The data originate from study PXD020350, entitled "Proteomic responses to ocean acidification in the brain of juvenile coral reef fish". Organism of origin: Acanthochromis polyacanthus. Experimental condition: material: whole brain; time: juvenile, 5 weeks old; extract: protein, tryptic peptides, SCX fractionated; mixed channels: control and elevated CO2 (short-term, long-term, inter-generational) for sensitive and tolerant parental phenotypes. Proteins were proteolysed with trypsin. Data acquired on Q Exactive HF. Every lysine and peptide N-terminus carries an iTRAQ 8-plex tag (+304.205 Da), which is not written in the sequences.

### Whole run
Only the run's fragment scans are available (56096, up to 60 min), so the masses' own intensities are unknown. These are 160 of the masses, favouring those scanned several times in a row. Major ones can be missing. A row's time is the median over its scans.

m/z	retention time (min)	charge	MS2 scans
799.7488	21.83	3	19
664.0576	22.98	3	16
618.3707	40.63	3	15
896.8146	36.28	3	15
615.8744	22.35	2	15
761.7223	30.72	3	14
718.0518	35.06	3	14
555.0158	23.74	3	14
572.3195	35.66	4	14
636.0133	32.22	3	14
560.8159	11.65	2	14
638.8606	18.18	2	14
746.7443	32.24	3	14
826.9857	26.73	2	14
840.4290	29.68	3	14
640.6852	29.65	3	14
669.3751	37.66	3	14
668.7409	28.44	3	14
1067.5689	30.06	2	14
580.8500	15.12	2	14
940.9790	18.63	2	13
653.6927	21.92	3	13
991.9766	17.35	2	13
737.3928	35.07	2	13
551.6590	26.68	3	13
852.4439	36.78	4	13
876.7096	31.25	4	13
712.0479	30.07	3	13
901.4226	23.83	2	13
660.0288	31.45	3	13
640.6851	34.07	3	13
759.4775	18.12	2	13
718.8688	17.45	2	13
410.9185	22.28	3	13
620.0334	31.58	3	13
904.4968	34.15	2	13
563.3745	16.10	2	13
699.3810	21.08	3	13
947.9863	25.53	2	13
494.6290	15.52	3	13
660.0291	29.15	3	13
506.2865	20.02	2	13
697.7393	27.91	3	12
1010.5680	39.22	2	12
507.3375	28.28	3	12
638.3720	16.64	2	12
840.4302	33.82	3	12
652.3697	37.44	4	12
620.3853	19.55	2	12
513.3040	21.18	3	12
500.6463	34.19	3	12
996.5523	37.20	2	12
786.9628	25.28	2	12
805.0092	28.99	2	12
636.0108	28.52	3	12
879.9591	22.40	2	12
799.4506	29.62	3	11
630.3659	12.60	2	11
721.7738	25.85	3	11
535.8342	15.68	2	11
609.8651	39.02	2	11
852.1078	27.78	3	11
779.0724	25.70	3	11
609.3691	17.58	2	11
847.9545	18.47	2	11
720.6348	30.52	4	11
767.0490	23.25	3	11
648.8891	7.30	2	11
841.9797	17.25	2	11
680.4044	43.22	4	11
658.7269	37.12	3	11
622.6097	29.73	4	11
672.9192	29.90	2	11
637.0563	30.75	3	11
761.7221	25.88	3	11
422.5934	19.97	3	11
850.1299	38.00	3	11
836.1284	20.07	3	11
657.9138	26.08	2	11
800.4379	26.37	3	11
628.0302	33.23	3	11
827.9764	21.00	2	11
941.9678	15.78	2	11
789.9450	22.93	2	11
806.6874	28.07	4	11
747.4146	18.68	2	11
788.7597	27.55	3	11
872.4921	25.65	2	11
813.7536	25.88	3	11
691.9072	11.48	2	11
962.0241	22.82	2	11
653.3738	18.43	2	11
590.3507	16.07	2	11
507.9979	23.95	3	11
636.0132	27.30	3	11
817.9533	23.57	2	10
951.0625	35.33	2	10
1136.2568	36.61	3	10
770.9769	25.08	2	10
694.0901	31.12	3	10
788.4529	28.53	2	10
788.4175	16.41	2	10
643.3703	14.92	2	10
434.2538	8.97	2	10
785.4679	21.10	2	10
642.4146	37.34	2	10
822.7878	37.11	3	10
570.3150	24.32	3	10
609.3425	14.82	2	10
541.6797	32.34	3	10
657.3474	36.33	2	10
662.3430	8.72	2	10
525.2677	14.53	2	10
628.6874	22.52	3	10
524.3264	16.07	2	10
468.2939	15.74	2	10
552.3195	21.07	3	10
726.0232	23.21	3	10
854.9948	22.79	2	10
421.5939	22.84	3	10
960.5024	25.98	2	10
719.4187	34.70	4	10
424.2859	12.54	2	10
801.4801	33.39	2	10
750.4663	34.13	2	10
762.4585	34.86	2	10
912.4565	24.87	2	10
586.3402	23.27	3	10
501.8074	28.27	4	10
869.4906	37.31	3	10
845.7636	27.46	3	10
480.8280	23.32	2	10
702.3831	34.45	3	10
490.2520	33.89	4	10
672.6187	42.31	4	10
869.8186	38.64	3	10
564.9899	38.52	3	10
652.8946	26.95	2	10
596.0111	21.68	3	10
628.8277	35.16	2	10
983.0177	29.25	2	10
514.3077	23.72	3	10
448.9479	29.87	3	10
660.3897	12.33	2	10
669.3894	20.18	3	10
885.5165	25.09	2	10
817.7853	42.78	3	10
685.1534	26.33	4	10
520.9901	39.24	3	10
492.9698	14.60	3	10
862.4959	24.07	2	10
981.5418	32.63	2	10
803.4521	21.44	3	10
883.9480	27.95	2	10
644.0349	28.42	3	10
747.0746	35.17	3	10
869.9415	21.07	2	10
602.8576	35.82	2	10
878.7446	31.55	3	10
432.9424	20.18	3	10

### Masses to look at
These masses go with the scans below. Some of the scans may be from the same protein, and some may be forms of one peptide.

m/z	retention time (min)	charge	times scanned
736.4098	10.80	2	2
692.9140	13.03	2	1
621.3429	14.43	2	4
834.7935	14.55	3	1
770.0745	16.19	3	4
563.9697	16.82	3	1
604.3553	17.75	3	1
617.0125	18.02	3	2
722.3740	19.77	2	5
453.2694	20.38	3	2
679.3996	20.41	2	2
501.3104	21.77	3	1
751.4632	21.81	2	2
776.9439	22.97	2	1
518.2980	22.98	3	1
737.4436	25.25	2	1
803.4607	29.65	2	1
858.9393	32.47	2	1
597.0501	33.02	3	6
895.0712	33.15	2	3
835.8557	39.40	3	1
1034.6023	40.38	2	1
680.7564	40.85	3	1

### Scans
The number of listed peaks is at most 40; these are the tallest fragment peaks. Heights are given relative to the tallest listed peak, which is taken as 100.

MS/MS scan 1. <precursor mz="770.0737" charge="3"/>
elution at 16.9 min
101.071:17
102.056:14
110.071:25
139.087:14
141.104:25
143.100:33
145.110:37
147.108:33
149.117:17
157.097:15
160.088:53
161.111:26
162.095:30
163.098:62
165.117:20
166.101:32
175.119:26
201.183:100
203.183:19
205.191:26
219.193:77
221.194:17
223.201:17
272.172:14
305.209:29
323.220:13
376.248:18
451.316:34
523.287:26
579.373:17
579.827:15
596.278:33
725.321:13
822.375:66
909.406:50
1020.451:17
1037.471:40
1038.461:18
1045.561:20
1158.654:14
Fragment annotation: immonium Q 101.071 | immonium E 102.056 | y1 175.119 | b7(2+) 523.287 | b8(2+) 579.827 | y6 596.278 | y7 725.321 | y8 822.375 | y9 909.406 | y10 1037.471 | b7 1045.561 | b8 1158.654
Top candidate: TRPQSGNLLQSPESGYGGR
P(correct): 0.90
Source protein: Synaptic Ras GTPase activating protein 1b (A0A3Q1HWS6)

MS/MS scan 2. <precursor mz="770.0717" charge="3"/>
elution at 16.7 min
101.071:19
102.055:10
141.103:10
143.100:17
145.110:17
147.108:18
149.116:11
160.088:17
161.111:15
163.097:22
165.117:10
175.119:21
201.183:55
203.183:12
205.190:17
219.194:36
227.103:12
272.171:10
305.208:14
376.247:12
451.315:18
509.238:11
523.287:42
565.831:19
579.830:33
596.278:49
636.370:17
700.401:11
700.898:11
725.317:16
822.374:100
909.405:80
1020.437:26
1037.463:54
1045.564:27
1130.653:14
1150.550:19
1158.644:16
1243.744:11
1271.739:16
Same precursor as scan 1 and at about the same time. Shared peaks include scan 1's b8, b8(2+), y1, y6, y7, y8, y9 and y10.
Fragment annotation: immonium Q 101.071 | immonium E 102.055 | y1 175.119 | internal PE 227.103 | b7(2+) 523.287 | b8(2+) 579.830 | y6 596.278 | b9(2+) 636.370 | b10(2+) 700.401 | b10(2+) isotope 700.898 | y7 725.317 | y8 822.374 | y9 909.405 | y10-17 1020.437 | y10 1037.463 | b7 1045.564 | a8 1130.653 | y11 1150.550 | b8 1158.644 | a9 1243.744 | b9 1271.739
Top candidate: TRPQSGNLLQSPESGYGGR
P(correct): 0.99
Source protein: Synaptic Ras GTPase activating protein 1b (A0A3Q1HWS6)

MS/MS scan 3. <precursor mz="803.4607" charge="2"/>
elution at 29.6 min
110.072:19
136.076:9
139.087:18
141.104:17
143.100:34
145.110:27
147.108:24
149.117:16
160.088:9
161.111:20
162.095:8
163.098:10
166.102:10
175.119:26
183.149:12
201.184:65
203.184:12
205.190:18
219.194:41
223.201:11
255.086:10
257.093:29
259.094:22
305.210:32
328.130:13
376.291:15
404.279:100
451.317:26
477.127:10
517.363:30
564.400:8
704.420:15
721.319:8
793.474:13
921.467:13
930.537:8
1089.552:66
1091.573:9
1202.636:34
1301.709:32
Fragment annotation: immonium Y 136.076 | y1 175.119 | cleaved tag 305.210 | a1 376.291 | b1 404.279 | b2 517.363 | y8 921.467 | y10 1089.552 | y11 1202.636
Top candidate: VLPAPMLQYGGR
P(correct): 0.90
Source protein: Protein argonaute-1 (A0A3Q1I4J9)

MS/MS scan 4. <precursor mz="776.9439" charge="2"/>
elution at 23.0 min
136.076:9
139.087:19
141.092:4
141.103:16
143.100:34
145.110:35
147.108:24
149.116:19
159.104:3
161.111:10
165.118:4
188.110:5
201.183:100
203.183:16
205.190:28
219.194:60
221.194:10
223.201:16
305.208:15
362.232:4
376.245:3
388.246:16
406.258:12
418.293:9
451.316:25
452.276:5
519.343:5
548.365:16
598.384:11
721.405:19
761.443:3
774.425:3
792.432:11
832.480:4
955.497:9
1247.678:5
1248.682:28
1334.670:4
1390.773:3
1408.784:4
Fragment annotation: immonium Y 136.076 | b1 406.258 | y1 451.316 | b2 519.343 | y2 598.384 | b4 721.405 | y3 761.443 | b5-18 774.425 | b5 792.432 | y4 832.480 | b6 955.497
Top candidate: TLSDAYFK
P(correct): 0.99
Source protein: Large ribosomal subunit protein eL6 (A0A3Q1EGD1)

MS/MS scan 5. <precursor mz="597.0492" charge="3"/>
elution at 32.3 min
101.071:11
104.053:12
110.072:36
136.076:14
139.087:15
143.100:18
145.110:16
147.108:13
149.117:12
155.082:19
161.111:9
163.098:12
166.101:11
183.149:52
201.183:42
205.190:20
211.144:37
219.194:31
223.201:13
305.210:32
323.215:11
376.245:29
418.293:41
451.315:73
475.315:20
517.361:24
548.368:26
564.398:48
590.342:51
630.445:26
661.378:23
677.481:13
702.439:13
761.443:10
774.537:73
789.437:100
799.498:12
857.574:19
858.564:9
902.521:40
Fragment annotation: immonium Q 101.071 | internal LP-28 183.149 | internal LP 211.144 | cleaved tag 305.210 | b1 376.245 | y1 451.315 | b2 475.315 | y2 564.398 | b3 590.342 | b4 661.378 | y3 677.481 | a5 761.443 | y4 774.537 | b5 789.437 | b6 902.521
Top candidate: AVDAQLLPLIK
P(correct): 0.99
Source protein: Large ribosomal subunit protein eL6 (A0A3Q1EGD1)
Likely also present: LVLLNMPGPPK/3 at m/z 596.37, with b2 517.361 | y2 548.368 | b3 630.445 | y4 702.439 | y5 799.498 | b5 857.574

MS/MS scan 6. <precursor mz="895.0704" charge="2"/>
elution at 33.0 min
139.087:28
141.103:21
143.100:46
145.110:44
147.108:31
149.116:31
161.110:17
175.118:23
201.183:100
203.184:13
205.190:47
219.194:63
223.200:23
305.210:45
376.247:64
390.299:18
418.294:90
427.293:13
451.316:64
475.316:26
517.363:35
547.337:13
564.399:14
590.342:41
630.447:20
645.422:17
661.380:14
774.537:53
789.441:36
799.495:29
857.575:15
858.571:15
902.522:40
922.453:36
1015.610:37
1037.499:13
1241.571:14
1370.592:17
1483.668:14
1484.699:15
Same neutral mass as scan 5, in a different charge state. Shared peaks include scan 5's b2, b3, b4, b5, b6, y1, y2 and y4.
Fragment annotation: cleaved tag 305.210 | b1 376.247 | y1 451.316 | b2 475.316 | y2 564.399 | b3 590.342 | b4 661.380 | y4 774.537 | b5 789.441 | b6 902.522 | b7 1015.610
Top candidate: AVDAQLLPLIK
P(correct): 0.99
Source protein: Large ribosomal subunit protein eL6 (A0A3Q1EGD1)

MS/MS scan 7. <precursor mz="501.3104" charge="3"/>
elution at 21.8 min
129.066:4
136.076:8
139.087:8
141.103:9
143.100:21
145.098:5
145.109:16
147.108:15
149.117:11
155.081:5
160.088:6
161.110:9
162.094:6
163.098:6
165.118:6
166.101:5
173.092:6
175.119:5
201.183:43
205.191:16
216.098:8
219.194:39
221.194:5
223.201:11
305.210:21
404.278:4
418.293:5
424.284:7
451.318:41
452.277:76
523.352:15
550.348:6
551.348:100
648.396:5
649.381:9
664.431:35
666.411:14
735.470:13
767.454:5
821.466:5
Fragment annotation: internal AT-28 145.098 | internal AT-18 155.081 | internal AT 173.092 | internal TN 216.098 | cleaved tag 305.210 | a1 424.284 | y1 451.318 | b1 452.277 | a2 523.352 | b2 551.348 | y3-18 648.396 | y3-17 649.381 | b3 664.431 | y3 666.411 | b4 735.470 | y4 767.454 | y5-17 821.466
Top candidate: FVIATNTK
P(correct): 0.99
Source protein: Large ribosomal subunit protein eL6 (A0A3Q1EGD1)

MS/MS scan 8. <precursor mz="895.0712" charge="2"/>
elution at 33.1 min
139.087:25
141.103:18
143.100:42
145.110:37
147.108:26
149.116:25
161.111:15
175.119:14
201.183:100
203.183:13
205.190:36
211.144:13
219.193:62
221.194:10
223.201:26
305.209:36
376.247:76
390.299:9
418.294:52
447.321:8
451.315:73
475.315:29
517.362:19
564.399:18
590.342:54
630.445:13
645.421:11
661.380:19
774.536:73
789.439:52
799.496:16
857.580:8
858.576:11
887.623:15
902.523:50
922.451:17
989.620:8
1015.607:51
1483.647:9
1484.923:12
The same precursor as scan 6 and at about the same time. Recurring here: scan 6's b3, b4, b5, b6, b7, y1, y2 and y4.
Fragment annotation: internal LP 211.144 | cleaved tag 305.209 | b1 376.247 | a2 447.321 | y1 451.315 | b2 475.315 | y2 564.399 | b3 590.342 | b4 661.380 | y4 774.536 | b5 789.439 | y5 887.623 | b6 902.523 | b7 1015.607
Top candidate: AVDAQLLPLIK
P(correct): 0.99
Source protein: Large ribosomal subunit protein eL6 (A0A3Q1EGD1)

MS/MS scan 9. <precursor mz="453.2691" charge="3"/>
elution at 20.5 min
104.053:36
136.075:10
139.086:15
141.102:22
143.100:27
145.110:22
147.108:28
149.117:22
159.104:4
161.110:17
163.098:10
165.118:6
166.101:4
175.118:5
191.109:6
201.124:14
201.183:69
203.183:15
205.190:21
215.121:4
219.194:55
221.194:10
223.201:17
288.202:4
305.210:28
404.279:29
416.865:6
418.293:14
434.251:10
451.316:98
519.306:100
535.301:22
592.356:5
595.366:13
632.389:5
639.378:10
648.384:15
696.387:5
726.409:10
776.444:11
Fragment annotation: immonium M 104.053 | cleaved tag 305.210 | b1 404.279 | y1 451.316 | b2 519.306 | b3 632.389 | y3 639.378 | y4 726.409 | b5 776.444
Top candidate: VDISGMK
P(correct): 0.99
Source protein: Large ribosomal subunit protein eL6 (A0A3Q1EGD1)

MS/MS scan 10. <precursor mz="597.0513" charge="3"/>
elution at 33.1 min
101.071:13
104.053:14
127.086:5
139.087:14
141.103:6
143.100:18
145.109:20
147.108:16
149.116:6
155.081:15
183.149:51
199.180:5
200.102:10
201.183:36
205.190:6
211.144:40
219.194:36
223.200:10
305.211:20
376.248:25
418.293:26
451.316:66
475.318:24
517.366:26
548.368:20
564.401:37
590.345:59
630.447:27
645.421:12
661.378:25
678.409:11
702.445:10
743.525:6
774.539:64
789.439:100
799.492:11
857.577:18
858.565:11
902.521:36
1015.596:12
The same neutral mass as scan 8, at another charge and at about the same time. Recurring here: scan 8's b3, b4, b5, b6, b7, y1, y2 and y4.
Fragment annotation: immonium Q 101.071 | internal LP-28 183.149 | internal AQ 200.102 | internal LP 211.144 | cleaved tag 305.211 | b1 376.248 | y1 451.316 | b2 475.318 | y2 564.401 | b3 590.345 | b4 661.378 | y4 774.539 | b5 789.439 | b6 902.521 | b7 1015.596
Top candidate: AVDAQLLPLIK
P(correct): 0.99
Source protein: Large ribosomal subunit protein eL6 (A0A3Q1EGD1)
Likely also present: LVLLNMPGPPK/3 at m/z 596.37, with b2 517.366 | y2 548.368 | b3 630.447 | y3 645.421 | y4 702.445 | y5 799.492 | b5 857.577

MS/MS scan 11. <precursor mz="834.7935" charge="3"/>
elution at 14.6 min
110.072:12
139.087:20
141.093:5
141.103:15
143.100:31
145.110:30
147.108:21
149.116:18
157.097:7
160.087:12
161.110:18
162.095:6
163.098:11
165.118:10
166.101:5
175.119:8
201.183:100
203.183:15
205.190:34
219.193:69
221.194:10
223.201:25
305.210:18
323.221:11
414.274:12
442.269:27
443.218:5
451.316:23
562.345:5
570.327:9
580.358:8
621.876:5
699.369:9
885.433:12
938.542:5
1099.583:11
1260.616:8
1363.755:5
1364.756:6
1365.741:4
Fragment annotation: immonium H 110.072 | cleaved tag 305.210 | a1 414.274 | b1 442.269 | b5(2+) 443.218 | y1 451.316 | y2-18 562.345 | b2 570.327 | y2 580.358 | y5(2+) 621.876 | b3 699.369 | b5 885.433 | b8 1260.616
Top candidate: HQEGEIFDTEKEK
P(correct): 0.99
Source protein: Large ribosomal subunit protein eL6 (A0A3Q1EGD1)

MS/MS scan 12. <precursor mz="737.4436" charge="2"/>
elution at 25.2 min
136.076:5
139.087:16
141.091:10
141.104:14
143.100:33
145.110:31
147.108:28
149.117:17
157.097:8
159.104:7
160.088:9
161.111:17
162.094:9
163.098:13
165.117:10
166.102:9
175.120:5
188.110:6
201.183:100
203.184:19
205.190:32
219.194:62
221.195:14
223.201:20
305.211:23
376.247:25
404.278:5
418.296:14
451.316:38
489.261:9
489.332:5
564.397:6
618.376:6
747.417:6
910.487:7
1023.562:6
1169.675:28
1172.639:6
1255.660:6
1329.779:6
Fragment annotation: immonium Y 136.076 | cleaved tag 305.211 | b1 376.247 | y1 451.316 | b2 489.332 | y2 564.397 | b3 618.376 | b4 747.417 | b5 910.487 | b6 1023.562
Top candidate: AIEEYLK
P(correct): 0.99
Source protein: Synaptic Ras GTPase activating protein 1b (A0A3Q1HWS6)

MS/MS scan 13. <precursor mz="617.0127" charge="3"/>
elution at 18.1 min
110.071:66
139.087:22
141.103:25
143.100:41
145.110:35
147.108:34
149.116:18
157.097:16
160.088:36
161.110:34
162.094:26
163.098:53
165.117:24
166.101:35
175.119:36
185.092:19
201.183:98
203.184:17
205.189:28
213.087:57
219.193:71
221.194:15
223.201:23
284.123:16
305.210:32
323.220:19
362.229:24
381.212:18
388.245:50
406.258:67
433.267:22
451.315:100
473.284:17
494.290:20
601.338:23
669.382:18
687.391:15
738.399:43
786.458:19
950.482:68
Fragment annotation: immonium H 110.071 | y1 175.119 | cleaved tag 305.210 | internal PPSV 381.212 | b1 406.258 | y4 473.284 | y5 601.338 | b4-18 669.382 | b4 687.391 | y6 738.399 | b5 786.458 | y8 950.482
Top candidate: TPPSVLPDHQANLR
P(correct): 0.99
Source protein: Synaptic Ras GTPase activating protein 1b (A0A3Q1HWS6)

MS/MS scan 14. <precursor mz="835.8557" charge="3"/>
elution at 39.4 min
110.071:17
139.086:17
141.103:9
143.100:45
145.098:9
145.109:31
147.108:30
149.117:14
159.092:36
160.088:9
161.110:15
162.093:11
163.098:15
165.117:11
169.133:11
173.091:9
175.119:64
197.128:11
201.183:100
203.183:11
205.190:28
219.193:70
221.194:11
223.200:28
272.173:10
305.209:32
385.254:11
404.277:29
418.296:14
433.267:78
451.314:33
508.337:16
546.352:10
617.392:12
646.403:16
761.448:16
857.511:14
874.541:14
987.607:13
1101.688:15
Fragment annotation: y1 175.119 | y3 385.254 | b1 433.267 | b2 546.352 | b3 617.392 | b5 761.448 | b6-17 857.511 | b6 874.541 | b7 987.607
Top candidate: QLASGLLLVTGPLALNRVPLR
P(correct): 0.90
Source protein: Large ribosomal subunit protein eL6 (A0A3Q1EGD1)

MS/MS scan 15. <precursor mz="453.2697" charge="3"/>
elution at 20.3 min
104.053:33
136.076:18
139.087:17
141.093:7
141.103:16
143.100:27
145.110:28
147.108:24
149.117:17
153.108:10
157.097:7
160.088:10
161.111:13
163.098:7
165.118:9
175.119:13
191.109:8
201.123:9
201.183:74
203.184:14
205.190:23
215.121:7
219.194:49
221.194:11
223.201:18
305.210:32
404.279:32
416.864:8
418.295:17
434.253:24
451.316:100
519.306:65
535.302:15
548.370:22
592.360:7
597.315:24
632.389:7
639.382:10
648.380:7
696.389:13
Same precursor as scan 9 and at about the same time. Recurring here: that scan's b1, b2, b3, y1 and y3.
Fragment annotation: immonium M 104.053 | cleaved tag 305.210 | b1 404.279 | y1 451.316 | b2 519.306 | b3 632.389 | y3 639.382
Top candidate: VDISGMK
P(correct): 0.99
Source protein: Large ribosomal subunit protein eL6 (A0A3Q1EGD1)

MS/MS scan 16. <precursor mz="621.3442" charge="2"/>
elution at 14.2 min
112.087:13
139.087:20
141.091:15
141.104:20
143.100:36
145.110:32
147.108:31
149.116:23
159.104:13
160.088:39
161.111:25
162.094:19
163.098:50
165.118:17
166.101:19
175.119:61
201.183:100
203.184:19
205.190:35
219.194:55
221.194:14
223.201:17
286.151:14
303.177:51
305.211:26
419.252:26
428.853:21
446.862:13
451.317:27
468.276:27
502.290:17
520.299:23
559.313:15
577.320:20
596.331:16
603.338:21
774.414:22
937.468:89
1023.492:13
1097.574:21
Fragment annotation: immonium R-17 112.087 | y1 175.119 | y2-17 286.151 | y2 303.177 | cleaved tag 305.211 | b1 468.276 | b2 596.331 | y6 774.414
Top candidate: YQLTEQR
P(correct): 0.99
Source protein: Large ribosomal subunit protein eL6 (A0A3Q1EGD1)

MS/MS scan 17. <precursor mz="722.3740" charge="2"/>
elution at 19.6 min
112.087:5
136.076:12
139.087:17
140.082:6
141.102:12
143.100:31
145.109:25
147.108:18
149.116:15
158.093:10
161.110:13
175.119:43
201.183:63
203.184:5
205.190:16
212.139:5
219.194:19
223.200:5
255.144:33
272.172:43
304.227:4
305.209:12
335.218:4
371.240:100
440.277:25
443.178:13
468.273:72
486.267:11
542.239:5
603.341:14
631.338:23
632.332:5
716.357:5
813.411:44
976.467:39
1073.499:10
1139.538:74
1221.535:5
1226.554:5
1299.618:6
Fragment annotation: immonium R-17 112.087 | immonium Y 136.076 | y1-17 158.093 | y1 175.119 | y2-17 255.144 | y2 272.172 | y3 371.240 | a1 440.277 | internal PTED 443.178 | b1 468.273 | y4 486.267 | a2 603.341 | b2 631.338 | y6 716.357 | y7 813.411 | y8 976.467 | b6 1073.499
Top candidate: YYPTEDVPR
P(correct): 0.99
Source protein: Large ribosomal subunit protein eL6 (A0A3Q1EGD1)

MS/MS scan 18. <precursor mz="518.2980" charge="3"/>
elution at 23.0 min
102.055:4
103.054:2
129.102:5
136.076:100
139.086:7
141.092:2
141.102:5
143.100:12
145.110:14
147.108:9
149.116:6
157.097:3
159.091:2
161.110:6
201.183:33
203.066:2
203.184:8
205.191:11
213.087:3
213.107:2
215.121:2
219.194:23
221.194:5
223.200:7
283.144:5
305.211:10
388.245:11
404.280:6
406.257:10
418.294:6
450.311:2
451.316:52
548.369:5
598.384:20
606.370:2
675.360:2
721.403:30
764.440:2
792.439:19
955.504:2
The same neutral mass as scan 4, at another charge and at about the same time. Recurring here: that scan's b1, b4, b5, b6, y1 and y2.
Fragment annotation: immonium Y 136.076 | internal SD 203.066 | cleaved tag 305.211 | b1 406.257 | y1 451.316 | y2 598.384 | b3 606.370 | b4 721.403 | a5 764.440 | b5 792.439 | b6 955.504
Top candidate: TLSDAYFK
P(correct): 0.99
Source protein: Large ribosomal subunit protein eL6 (A0A3Q1EGD1)

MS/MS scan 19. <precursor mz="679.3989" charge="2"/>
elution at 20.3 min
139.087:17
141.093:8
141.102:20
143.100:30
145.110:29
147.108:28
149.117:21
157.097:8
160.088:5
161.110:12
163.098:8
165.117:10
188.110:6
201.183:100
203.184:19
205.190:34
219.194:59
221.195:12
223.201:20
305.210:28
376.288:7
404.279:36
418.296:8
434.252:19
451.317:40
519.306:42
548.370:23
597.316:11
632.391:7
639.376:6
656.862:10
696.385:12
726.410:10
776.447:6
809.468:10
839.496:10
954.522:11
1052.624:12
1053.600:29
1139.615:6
The same neutral mass as scan 9, at another charge and at about the same time. Recurring here: scan 9's b1, b2, b3, b5, y1, y3 and y4.
Fragment annotation: cleaved tag 305.210 | a1 376.288 | b1 404.279 | y1 451.317 | b2 519.306 | b3 632.391 | y3 639.376 | y4 726.410 | b5 776.447 | y5 839.496 | y6 954.522
Top candidate: VDISGMK
P(correct): 0.99
Source protein: Large ribosomal subunit protein eL6 (A0A3Q1EGD1)

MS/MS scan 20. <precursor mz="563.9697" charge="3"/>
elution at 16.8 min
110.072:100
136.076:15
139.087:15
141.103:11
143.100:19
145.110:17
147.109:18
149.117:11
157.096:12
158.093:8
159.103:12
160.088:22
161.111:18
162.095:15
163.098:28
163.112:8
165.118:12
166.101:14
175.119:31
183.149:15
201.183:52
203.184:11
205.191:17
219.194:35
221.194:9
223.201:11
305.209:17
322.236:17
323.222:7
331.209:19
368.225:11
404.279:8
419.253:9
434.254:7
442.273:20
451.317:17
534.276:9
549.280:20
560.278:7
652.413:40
Fragment annotation: immonium H 110.072 | immonium Y 136.076 | y1-17 158.093 | y1 175.119 | b1 419.253 | y4 442.273 | y6 652.413
Top candidate: NM(ox)YTAHPLPIGR
P(correct): 0.60
Lower-ranked matches: EDLRVPDNDVGR via the M+1 peak (prob. 0.10); anything else (prob. 0.30)
Another sequence also explains some of the peaks.
Source protein: Protein argonaute-1 (A0A3Q1I4J9), if the peptide is right

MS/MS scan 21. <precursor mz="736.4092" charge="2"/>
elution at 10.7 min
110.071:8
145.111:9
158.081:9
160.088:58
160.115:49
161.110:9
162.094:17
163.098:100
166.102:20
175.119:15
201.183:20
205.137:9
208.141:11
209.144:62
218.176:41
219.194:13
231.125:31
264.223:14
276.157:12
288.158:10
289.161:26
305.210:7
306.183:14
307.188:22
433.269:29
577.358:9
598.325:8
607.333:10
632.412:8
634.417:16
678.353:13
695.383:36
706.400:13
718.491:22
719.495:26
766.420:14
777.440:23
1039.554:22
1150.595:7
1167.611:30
Fragment annotation: y1 175.119 | cleaved tag 305.210 | b1 433.269 | y5 598.325 | b3 607.333 | y6-17 678.353 | y6 695.383 | b4 706.400 | y7 766.420 | b5 777.440 | y10 1039.554
Top candidate: QSSVAPPPTQR
P(correct): 0.99
Source protein: Synaptic Ras GTPase activating protein 1b (A0A3Q1HWS6)

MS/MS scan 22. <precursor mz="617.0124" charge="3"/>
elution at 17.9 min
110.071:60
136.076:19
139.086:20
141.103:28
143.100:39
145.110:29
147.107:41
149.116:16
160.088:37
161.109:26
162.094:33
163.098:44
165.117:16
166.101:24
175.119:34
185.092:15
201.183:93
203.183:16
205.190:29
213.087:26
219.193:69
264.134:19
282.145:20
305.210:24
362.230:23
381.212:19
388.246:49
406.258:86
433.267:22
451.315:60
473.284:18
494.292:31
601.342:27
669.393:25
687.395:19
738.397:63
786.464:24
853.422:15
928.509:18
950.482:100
The same precursor as scan 13 and at about the same time. Recurring here: that scan's b1, b4, b5, y1, y4, y5, y6 and y8.
Fragment annotation: immonium H 110.071 | y1 175.119 | internal PPS-18 264.134 | internal PPS 282.145 | cleaved tag 305.210 | internal PPSV 381.212 | b1 406.258 | y4 473.284 | y5 601.342 | b4-18 669.393 | b4 687.395 | y6 738.397 | b5 786.464 | y7 853.422 | y8 950.482
Top candidate: TPPSVLPDHQANLR
P(correct): 0.99
Source protein: Synaptic Ras GTPase activating protein 1b (A0A3Q1HWS6)

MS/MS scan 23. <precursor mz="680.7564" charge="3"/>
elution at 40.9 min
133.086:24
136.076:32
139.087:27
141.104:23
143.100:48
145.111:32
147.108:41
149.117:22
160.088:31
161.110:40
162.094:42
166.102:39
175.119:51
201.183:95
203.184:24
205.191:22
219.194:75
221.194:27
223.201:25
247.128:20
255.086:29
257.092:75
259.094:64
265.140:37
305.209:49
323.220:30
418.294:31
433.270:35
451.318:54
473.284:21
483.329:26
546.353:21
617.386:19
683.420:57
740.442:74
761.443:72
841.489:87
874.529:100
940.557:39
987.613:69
Compared with scan 14, this peptide measures about 465.30 Da lighter. The peaks in common include scan 14's b1, b2, b3, b5, b6, b7 and y1.
Fragment annotation: y1 175.119 | b1 433.270 | y4 473.284 | b2 546.353 | b3 617.386 | y6 683.420 | y7 740.442 | b5 761.443 | y8 841.489 | b6 874.529 | y9 940.557 | b7 987.613
Top candidate: QLASGLLLVTGPLALNR
P(correct): 0.99
Source protein: Large ribosomal subunit protein eL6 (A0A3Q1EGD1)

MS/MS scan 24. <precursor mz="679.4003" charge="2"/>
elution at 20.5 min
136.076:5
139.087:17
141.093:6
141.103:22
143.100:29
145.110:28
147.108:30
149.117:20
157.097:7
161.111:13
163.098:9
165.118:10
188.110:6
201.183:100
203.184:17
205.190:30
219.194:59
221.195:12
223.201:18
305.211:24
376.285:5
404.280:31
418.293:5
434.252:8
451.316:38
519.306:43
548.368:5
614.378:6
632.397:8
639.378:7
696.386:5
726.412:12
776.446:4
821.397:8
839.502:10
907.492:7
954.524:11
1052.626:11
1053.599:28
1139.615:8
Same neutral mass as scan 9, in a different charge state and at about the same time. Shared peaks include scan 9's b1, b2, b3, b5, y1, y3 and y4.
Fragment annotation: cleaved tag 305.211 | a1 376.285 | b1 404.280 | y1 451.316 | b2 519.306 | b3-18 614.378 | b3 632.397 | y3 639.378 | y4 726.412 | b5 776.446 | y5 839.502 | b6 907.492 | y6 954.524
Top candidate: VDISGMK
P(correct): 0.99
Source protein: Large ribosomal subunit protein eL6 (A0A3Q1EGD1)

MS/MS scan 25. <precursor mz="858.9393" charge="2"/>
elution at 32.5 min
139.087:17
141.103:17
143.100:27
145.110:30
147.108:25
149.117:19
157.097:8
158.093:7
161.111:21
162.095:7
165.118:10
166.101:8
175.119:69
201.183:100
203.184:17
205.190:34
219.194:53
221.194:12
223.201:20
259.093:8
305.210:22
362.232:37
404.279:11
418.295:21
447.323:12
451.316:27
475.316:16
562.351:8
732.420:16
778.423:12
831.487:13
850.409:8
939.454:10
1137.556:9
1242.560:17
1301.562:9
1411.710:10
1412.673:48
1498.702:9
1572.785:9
Fragment annotation: y1-17 158.093 | y1 175.119 | cleaved tag 305.210 | b1 362.232 | a2 447.323 | b2 475.316 | b3 562.351 | b5 778.423 | y7 939.454 | y10 1242.560 | b10 1411.710
Top candidate: GISSEFQNLMMR
P(correct): 0.99
Source protein: Synaptic Ras GTPase activating protein 1b (A0A3Q1HWS6)

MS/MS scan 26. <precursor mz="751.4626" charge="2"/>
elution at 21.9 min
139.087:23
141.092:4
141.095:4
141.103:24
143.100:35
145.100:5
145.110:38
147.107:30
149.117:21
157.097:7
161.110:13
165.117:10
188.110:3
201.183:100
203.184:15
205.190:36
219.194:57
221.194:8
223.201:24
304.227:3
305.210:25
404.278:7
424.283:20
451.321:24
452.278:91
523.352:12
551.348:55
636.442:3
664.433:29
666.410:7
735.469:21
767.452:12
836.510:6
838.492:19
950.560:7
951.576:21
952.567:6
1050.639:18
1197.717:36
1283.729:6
Same neutral mass as scan 7, at another charge and at about the same time. Recurring here: that scan's b1, b2, b3, b4, y1, y3 and y4.
Fragment annotation: cleaved tag 305.210 | a1 424.283 | y1 451.321 | b1 452.278 | a2 523.352 | b2 551.348 | a3 636.442 | b3 664.433 | y3 666.410 | b4 735.469 | y4 767.452 | b5 836.510 | y5 838.492 | b6 950.560 | y6 951.576 | y7 1050.639
Top candidate: FVIATNTK
P(correct): 0.99
Source protein: Large ribosomal subunit protein eL6 (A0A3Q1EGD1)

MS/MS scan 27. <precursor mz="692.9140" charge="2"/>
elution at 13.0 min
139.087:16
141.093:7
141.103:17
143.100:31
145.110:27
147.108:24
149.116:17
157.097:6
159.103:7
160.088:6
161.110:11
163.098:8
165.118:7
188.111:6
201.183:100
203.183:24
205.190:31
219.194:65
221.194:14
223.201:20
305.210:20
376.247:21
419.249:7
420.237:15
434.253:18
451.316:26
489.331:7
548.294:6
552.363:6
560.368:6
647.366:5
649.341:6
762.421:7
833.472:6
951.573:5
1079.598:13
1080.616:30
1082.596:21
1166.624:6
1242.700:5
Fragment annotation: cleaved tag 305.210 | b1 434.253 | y1 451.316 | b2 548.294 | y2 552.363 | b3 649.341 | b4 762.421 | y6 951.573
Top candidate: ENTLATK
P(correct): 0.90
Source protein: Synaptic Ras GTPase activating protein 1b (A0A3Q1HWS6)

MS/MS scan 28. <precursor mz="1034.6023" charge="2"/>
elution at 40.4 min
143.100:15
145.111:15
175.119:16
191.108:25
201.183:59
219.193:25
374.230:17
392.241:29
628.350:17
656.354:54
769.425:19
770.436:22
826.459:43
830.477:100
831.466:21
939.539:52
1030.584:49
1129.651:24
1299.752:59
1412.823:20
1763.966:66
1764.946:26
Fragment annotation: y1 175.119 | b1 392.241 | a3 628.350 | b3 656.354 | b4 769.425 | b5 826.459 | y8 830.477 | b6 939.539 | y10 1030.584 | y11 1129.651 | y13 1299.752 | y14 1412.823
Top candidate: STYLGLVSIPISSITGR
P(correct): 0.99
Source protein: Synaptic Ras GTPase activating protein 1b (A0A3Q1HWS6)

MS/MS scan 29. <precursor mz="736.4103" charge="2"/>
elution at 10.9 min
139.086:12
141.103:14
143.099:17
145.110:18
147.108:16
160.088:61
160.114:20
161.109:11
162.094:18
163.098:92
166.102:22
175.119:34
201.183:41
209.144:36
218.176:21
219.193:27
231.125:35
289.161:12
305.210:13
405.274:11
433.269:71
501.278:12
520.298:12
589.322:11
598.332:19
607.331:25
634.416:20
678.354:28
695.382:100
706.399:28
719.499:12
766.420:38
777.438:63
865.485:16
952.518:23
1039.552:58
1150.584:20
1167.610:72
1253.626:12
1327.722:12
The same precursor as scan 21 and at about the same time. Shared peaks include scan 21's b3, b4, b5, y1, y5, y6, y7 and y10.
Fragment annotation: y1 175.119 | cleaved tag 305.210 | a1 405.274 | b1 433.269 | y4 501.278 | b2 520.298 | b3-18 589.322 | y5 598.332 | b3 607.331 | y6-17 678.354 | y6 695.382 | b4 706.399 | y7 766.420 | b5 777.438 | y8 865.485 | y9 952.518 | y10 1039.552
Top candidate: QSSVAPPPTQR
P(correct): 0.99
Source protein: Synaptic Ras GTPase activating protein 1b (A0A3Q1HWS6)

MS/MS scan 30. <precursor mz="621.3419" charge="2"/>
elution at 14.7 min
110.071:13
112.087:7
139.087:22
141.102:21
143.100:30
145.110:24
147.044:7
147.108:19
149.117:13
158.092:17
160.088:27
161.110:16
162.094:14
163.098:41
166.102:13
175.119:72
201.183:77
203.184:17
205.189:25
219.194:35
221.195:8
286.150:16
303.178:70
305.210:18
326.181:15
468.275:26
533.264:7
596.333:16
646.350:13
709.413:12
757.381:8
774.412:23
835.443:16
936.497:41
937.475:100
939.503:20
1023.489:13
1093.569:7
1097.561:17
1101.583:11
The same precursor as scan 16. Shared peaks include that scan's b1, b2, y1, y2 and y6.
Fragment annotation: immonium R-17 112.087 | y1-17 158.092 | y1 175.119 | y2-17 286.150 | y2 303.178 | cleaved tag 305.210 | b1 468.275 | y4 533.264 | b2 596.333 | y5 646.350 | b3 709.413 | y6-17 757.381 | y6 774.412 | b5 939.503
Top candidate: YQLTEQR
P(correct): 0.99
Source protein: Large ribosomal subunit protein eL6 (A0A3Q1EGD1)

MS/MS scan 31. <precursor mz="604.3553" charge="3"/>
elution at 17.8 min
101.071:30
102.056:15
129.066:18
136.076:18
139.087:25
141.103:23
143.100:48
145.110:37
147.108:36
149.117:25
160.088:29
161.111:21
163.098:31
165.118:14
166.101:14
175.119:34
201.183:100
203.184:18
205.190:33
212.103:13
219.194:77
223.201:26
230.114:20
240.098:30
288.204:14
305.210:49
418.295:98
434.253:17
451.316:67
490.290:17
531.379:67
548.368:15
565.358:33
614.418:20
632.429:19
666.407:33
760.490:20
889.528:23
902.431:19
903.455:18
Fragment annotation: immonium Q 101.071 | immonium E 102.056 | cleaved tag 305.210 | b1 418.295 | y1 451.316 | b2 531.379 | y2 565.358 | b3-18 614.418 | b3 632.429 | y3 666.407 | b4 760.490 | b5 889.528
Top candidate: LLTQEQQTNK
P(correct): 0.99
Source protein: Synaptic Ras GTPase activating protein 1b (A0A3Q1HWS6)

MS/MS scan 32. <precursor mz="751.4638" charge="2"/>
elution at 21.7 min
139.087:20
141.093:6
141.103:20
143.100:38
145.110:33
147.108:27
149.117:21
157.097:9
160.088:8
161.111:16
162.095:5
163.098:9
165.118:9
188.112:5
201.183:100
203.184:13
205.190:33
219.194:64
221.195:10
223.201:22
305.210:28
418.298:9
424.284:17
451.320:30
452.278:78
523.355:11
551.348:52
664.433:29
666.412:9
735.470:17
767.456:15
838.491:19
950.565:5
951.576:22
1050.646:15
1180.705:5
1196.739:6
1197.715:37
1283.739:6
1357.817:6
Same precursor as scan 26 and at about the same time. Shared peaks include scan 26's b4, b6, y1, y3, y4, y5, y6 and y7.
Fragment annotation: cleaved tag 305.210 | a1 424.284 | y1 451.320 | b1 452.278 | a2 523.355 | b2 551.348 | b3 664.433 | y3 666.412 | b4 735.470 | y4 767.456 | y5 838.491 | b6 950.565 | y6 951.576 | y7 1050.646
Top candidate: FVIATNTK
P(correct): 0.99
Source protein: Large ribosomal subunit protein eL6 (A0A3Q1EGD1)

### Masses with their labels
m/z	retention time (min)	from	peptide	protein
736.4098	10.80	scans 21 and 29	QSSVAPPPTQR	Synaptic Ras GTPase activating protein 1b (A0A3Q1HWS6)
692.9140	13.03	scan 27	ENTLATK	Synaptic Ras GTPase activating protein 1b (A0A3Q1HWS6)
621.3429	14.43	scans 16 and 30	YQLTEQR	Large ribosomal subunit protein eL6 (A0A3Q1EGD1)
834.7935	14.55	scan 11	HQEGEIFDTEKEK	Large ribosomal subunit protein eL6 (A0A3Q1EGD1)
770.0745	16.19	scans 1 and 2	TRPQSGNLLQSPESGYGGR	Synaptic Ras GTPase activating protein 1b (A0A3Q1HWS6)
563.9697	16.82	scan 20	NM(ox)YTAHPLPIGR (uncertain)	Protein argonaute-1 (A0A3Q1I4J9), if the peptide is right
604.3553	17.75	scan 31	LLTQEQQTNK	Synaptic Ras GTPase activating protein 1b (A0A3Q1HWS6)
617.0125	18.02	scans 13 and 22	TPPSVLPDHQANLR	Synaptic Ras GTPase activating protein 1b (A0A3Q1HWS6)
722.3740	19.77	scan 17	YYPTEDVPR	Large ribosomal subunit protein eL6 (A0A3Q1EGD1)
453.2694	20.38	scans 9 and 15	VDISGMK	Large ribosomal subunit protein eL6 (A0A3Q1EGD1)
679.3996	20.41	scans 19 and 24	VDISGMK	Large ribosomal subunit protein eL6 (A0A3Q1EGD1)
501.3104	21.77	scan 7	FVIATNTK	Large ribosomal subunit protein eL6 (A0A3Q1EGD1)
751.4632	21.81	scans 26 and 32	FVIATNTK	Large ribosomal subunit protein eL6 (A0A3Q1EGD1)
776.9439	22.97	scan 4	TLSDAYFK	Large ribosomal subunit protein eL6 (A0A3Q1EGD1)
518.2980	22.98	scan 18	TLSDAYFK	Large ribosomal subunit protein eL6 (A0A3Q1EGD1)
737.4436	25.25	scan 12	AIEEYLK	Synaptic Ras GTPase activating protein 1b (A0A3Q1HWS6)
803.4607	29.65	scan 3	VLPAPMLQYGGR	Protein argonaute-1 (A0A3Q1I4J9)
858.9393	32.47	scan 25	GISSEFQNLMMR	Synaptic Ras GTPase activating protein 1b (A0A3Q1HWS6)
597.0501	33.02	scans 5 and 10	AVDAQLLPLIK	Large ribosomal subunit protein eL6 (A0A3Q1EGD1)
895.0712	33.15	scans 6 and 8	AVDAQLLPLIK	Large ribosomal subunit protein eL6 (A0A3Q1EGD1)
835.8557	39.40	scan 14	QLASGLLLVTGPLALNRVPLR	Large ribosomal subunit protein eL6 (A0A3Q1EGD1)
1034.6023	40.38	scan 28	STYLGLVSIPISSITGR	Synaptic Ras GTPase activating protein 1b (A0A3Q1HWS6)
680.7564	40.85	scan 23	QLASGLLLVTGPLALNR	Large ribosomal subunit protein eL6 (A0A3Q1EGD1)

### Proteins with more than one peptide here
- Scans 1, 2, 12, 13, 21, 22, 25, 27, 28, 29 and 31: 8 peptides of Synaptic Ras GTPase activating protein 1b (A0A3Q1HWS6). These scans cover residues 385-401, 518-531, 563-576, 790-801, 1086-1096, 1119-1137 and 1281-1290 of its 1406 residues.
- Scans 4, 5, 6, 7, 8, 9, 10, 11, 14, 15, 16, 17, 18, 19, 23, 24, 26, 30 and 32: 9 peptides of Large ribosomal subunit protein eL6 (A0A3Q1EGD1). These scans cover residues 85-93, 137-157, 163-177, 181-188, 197-216 and 222-232 of its 258 residues.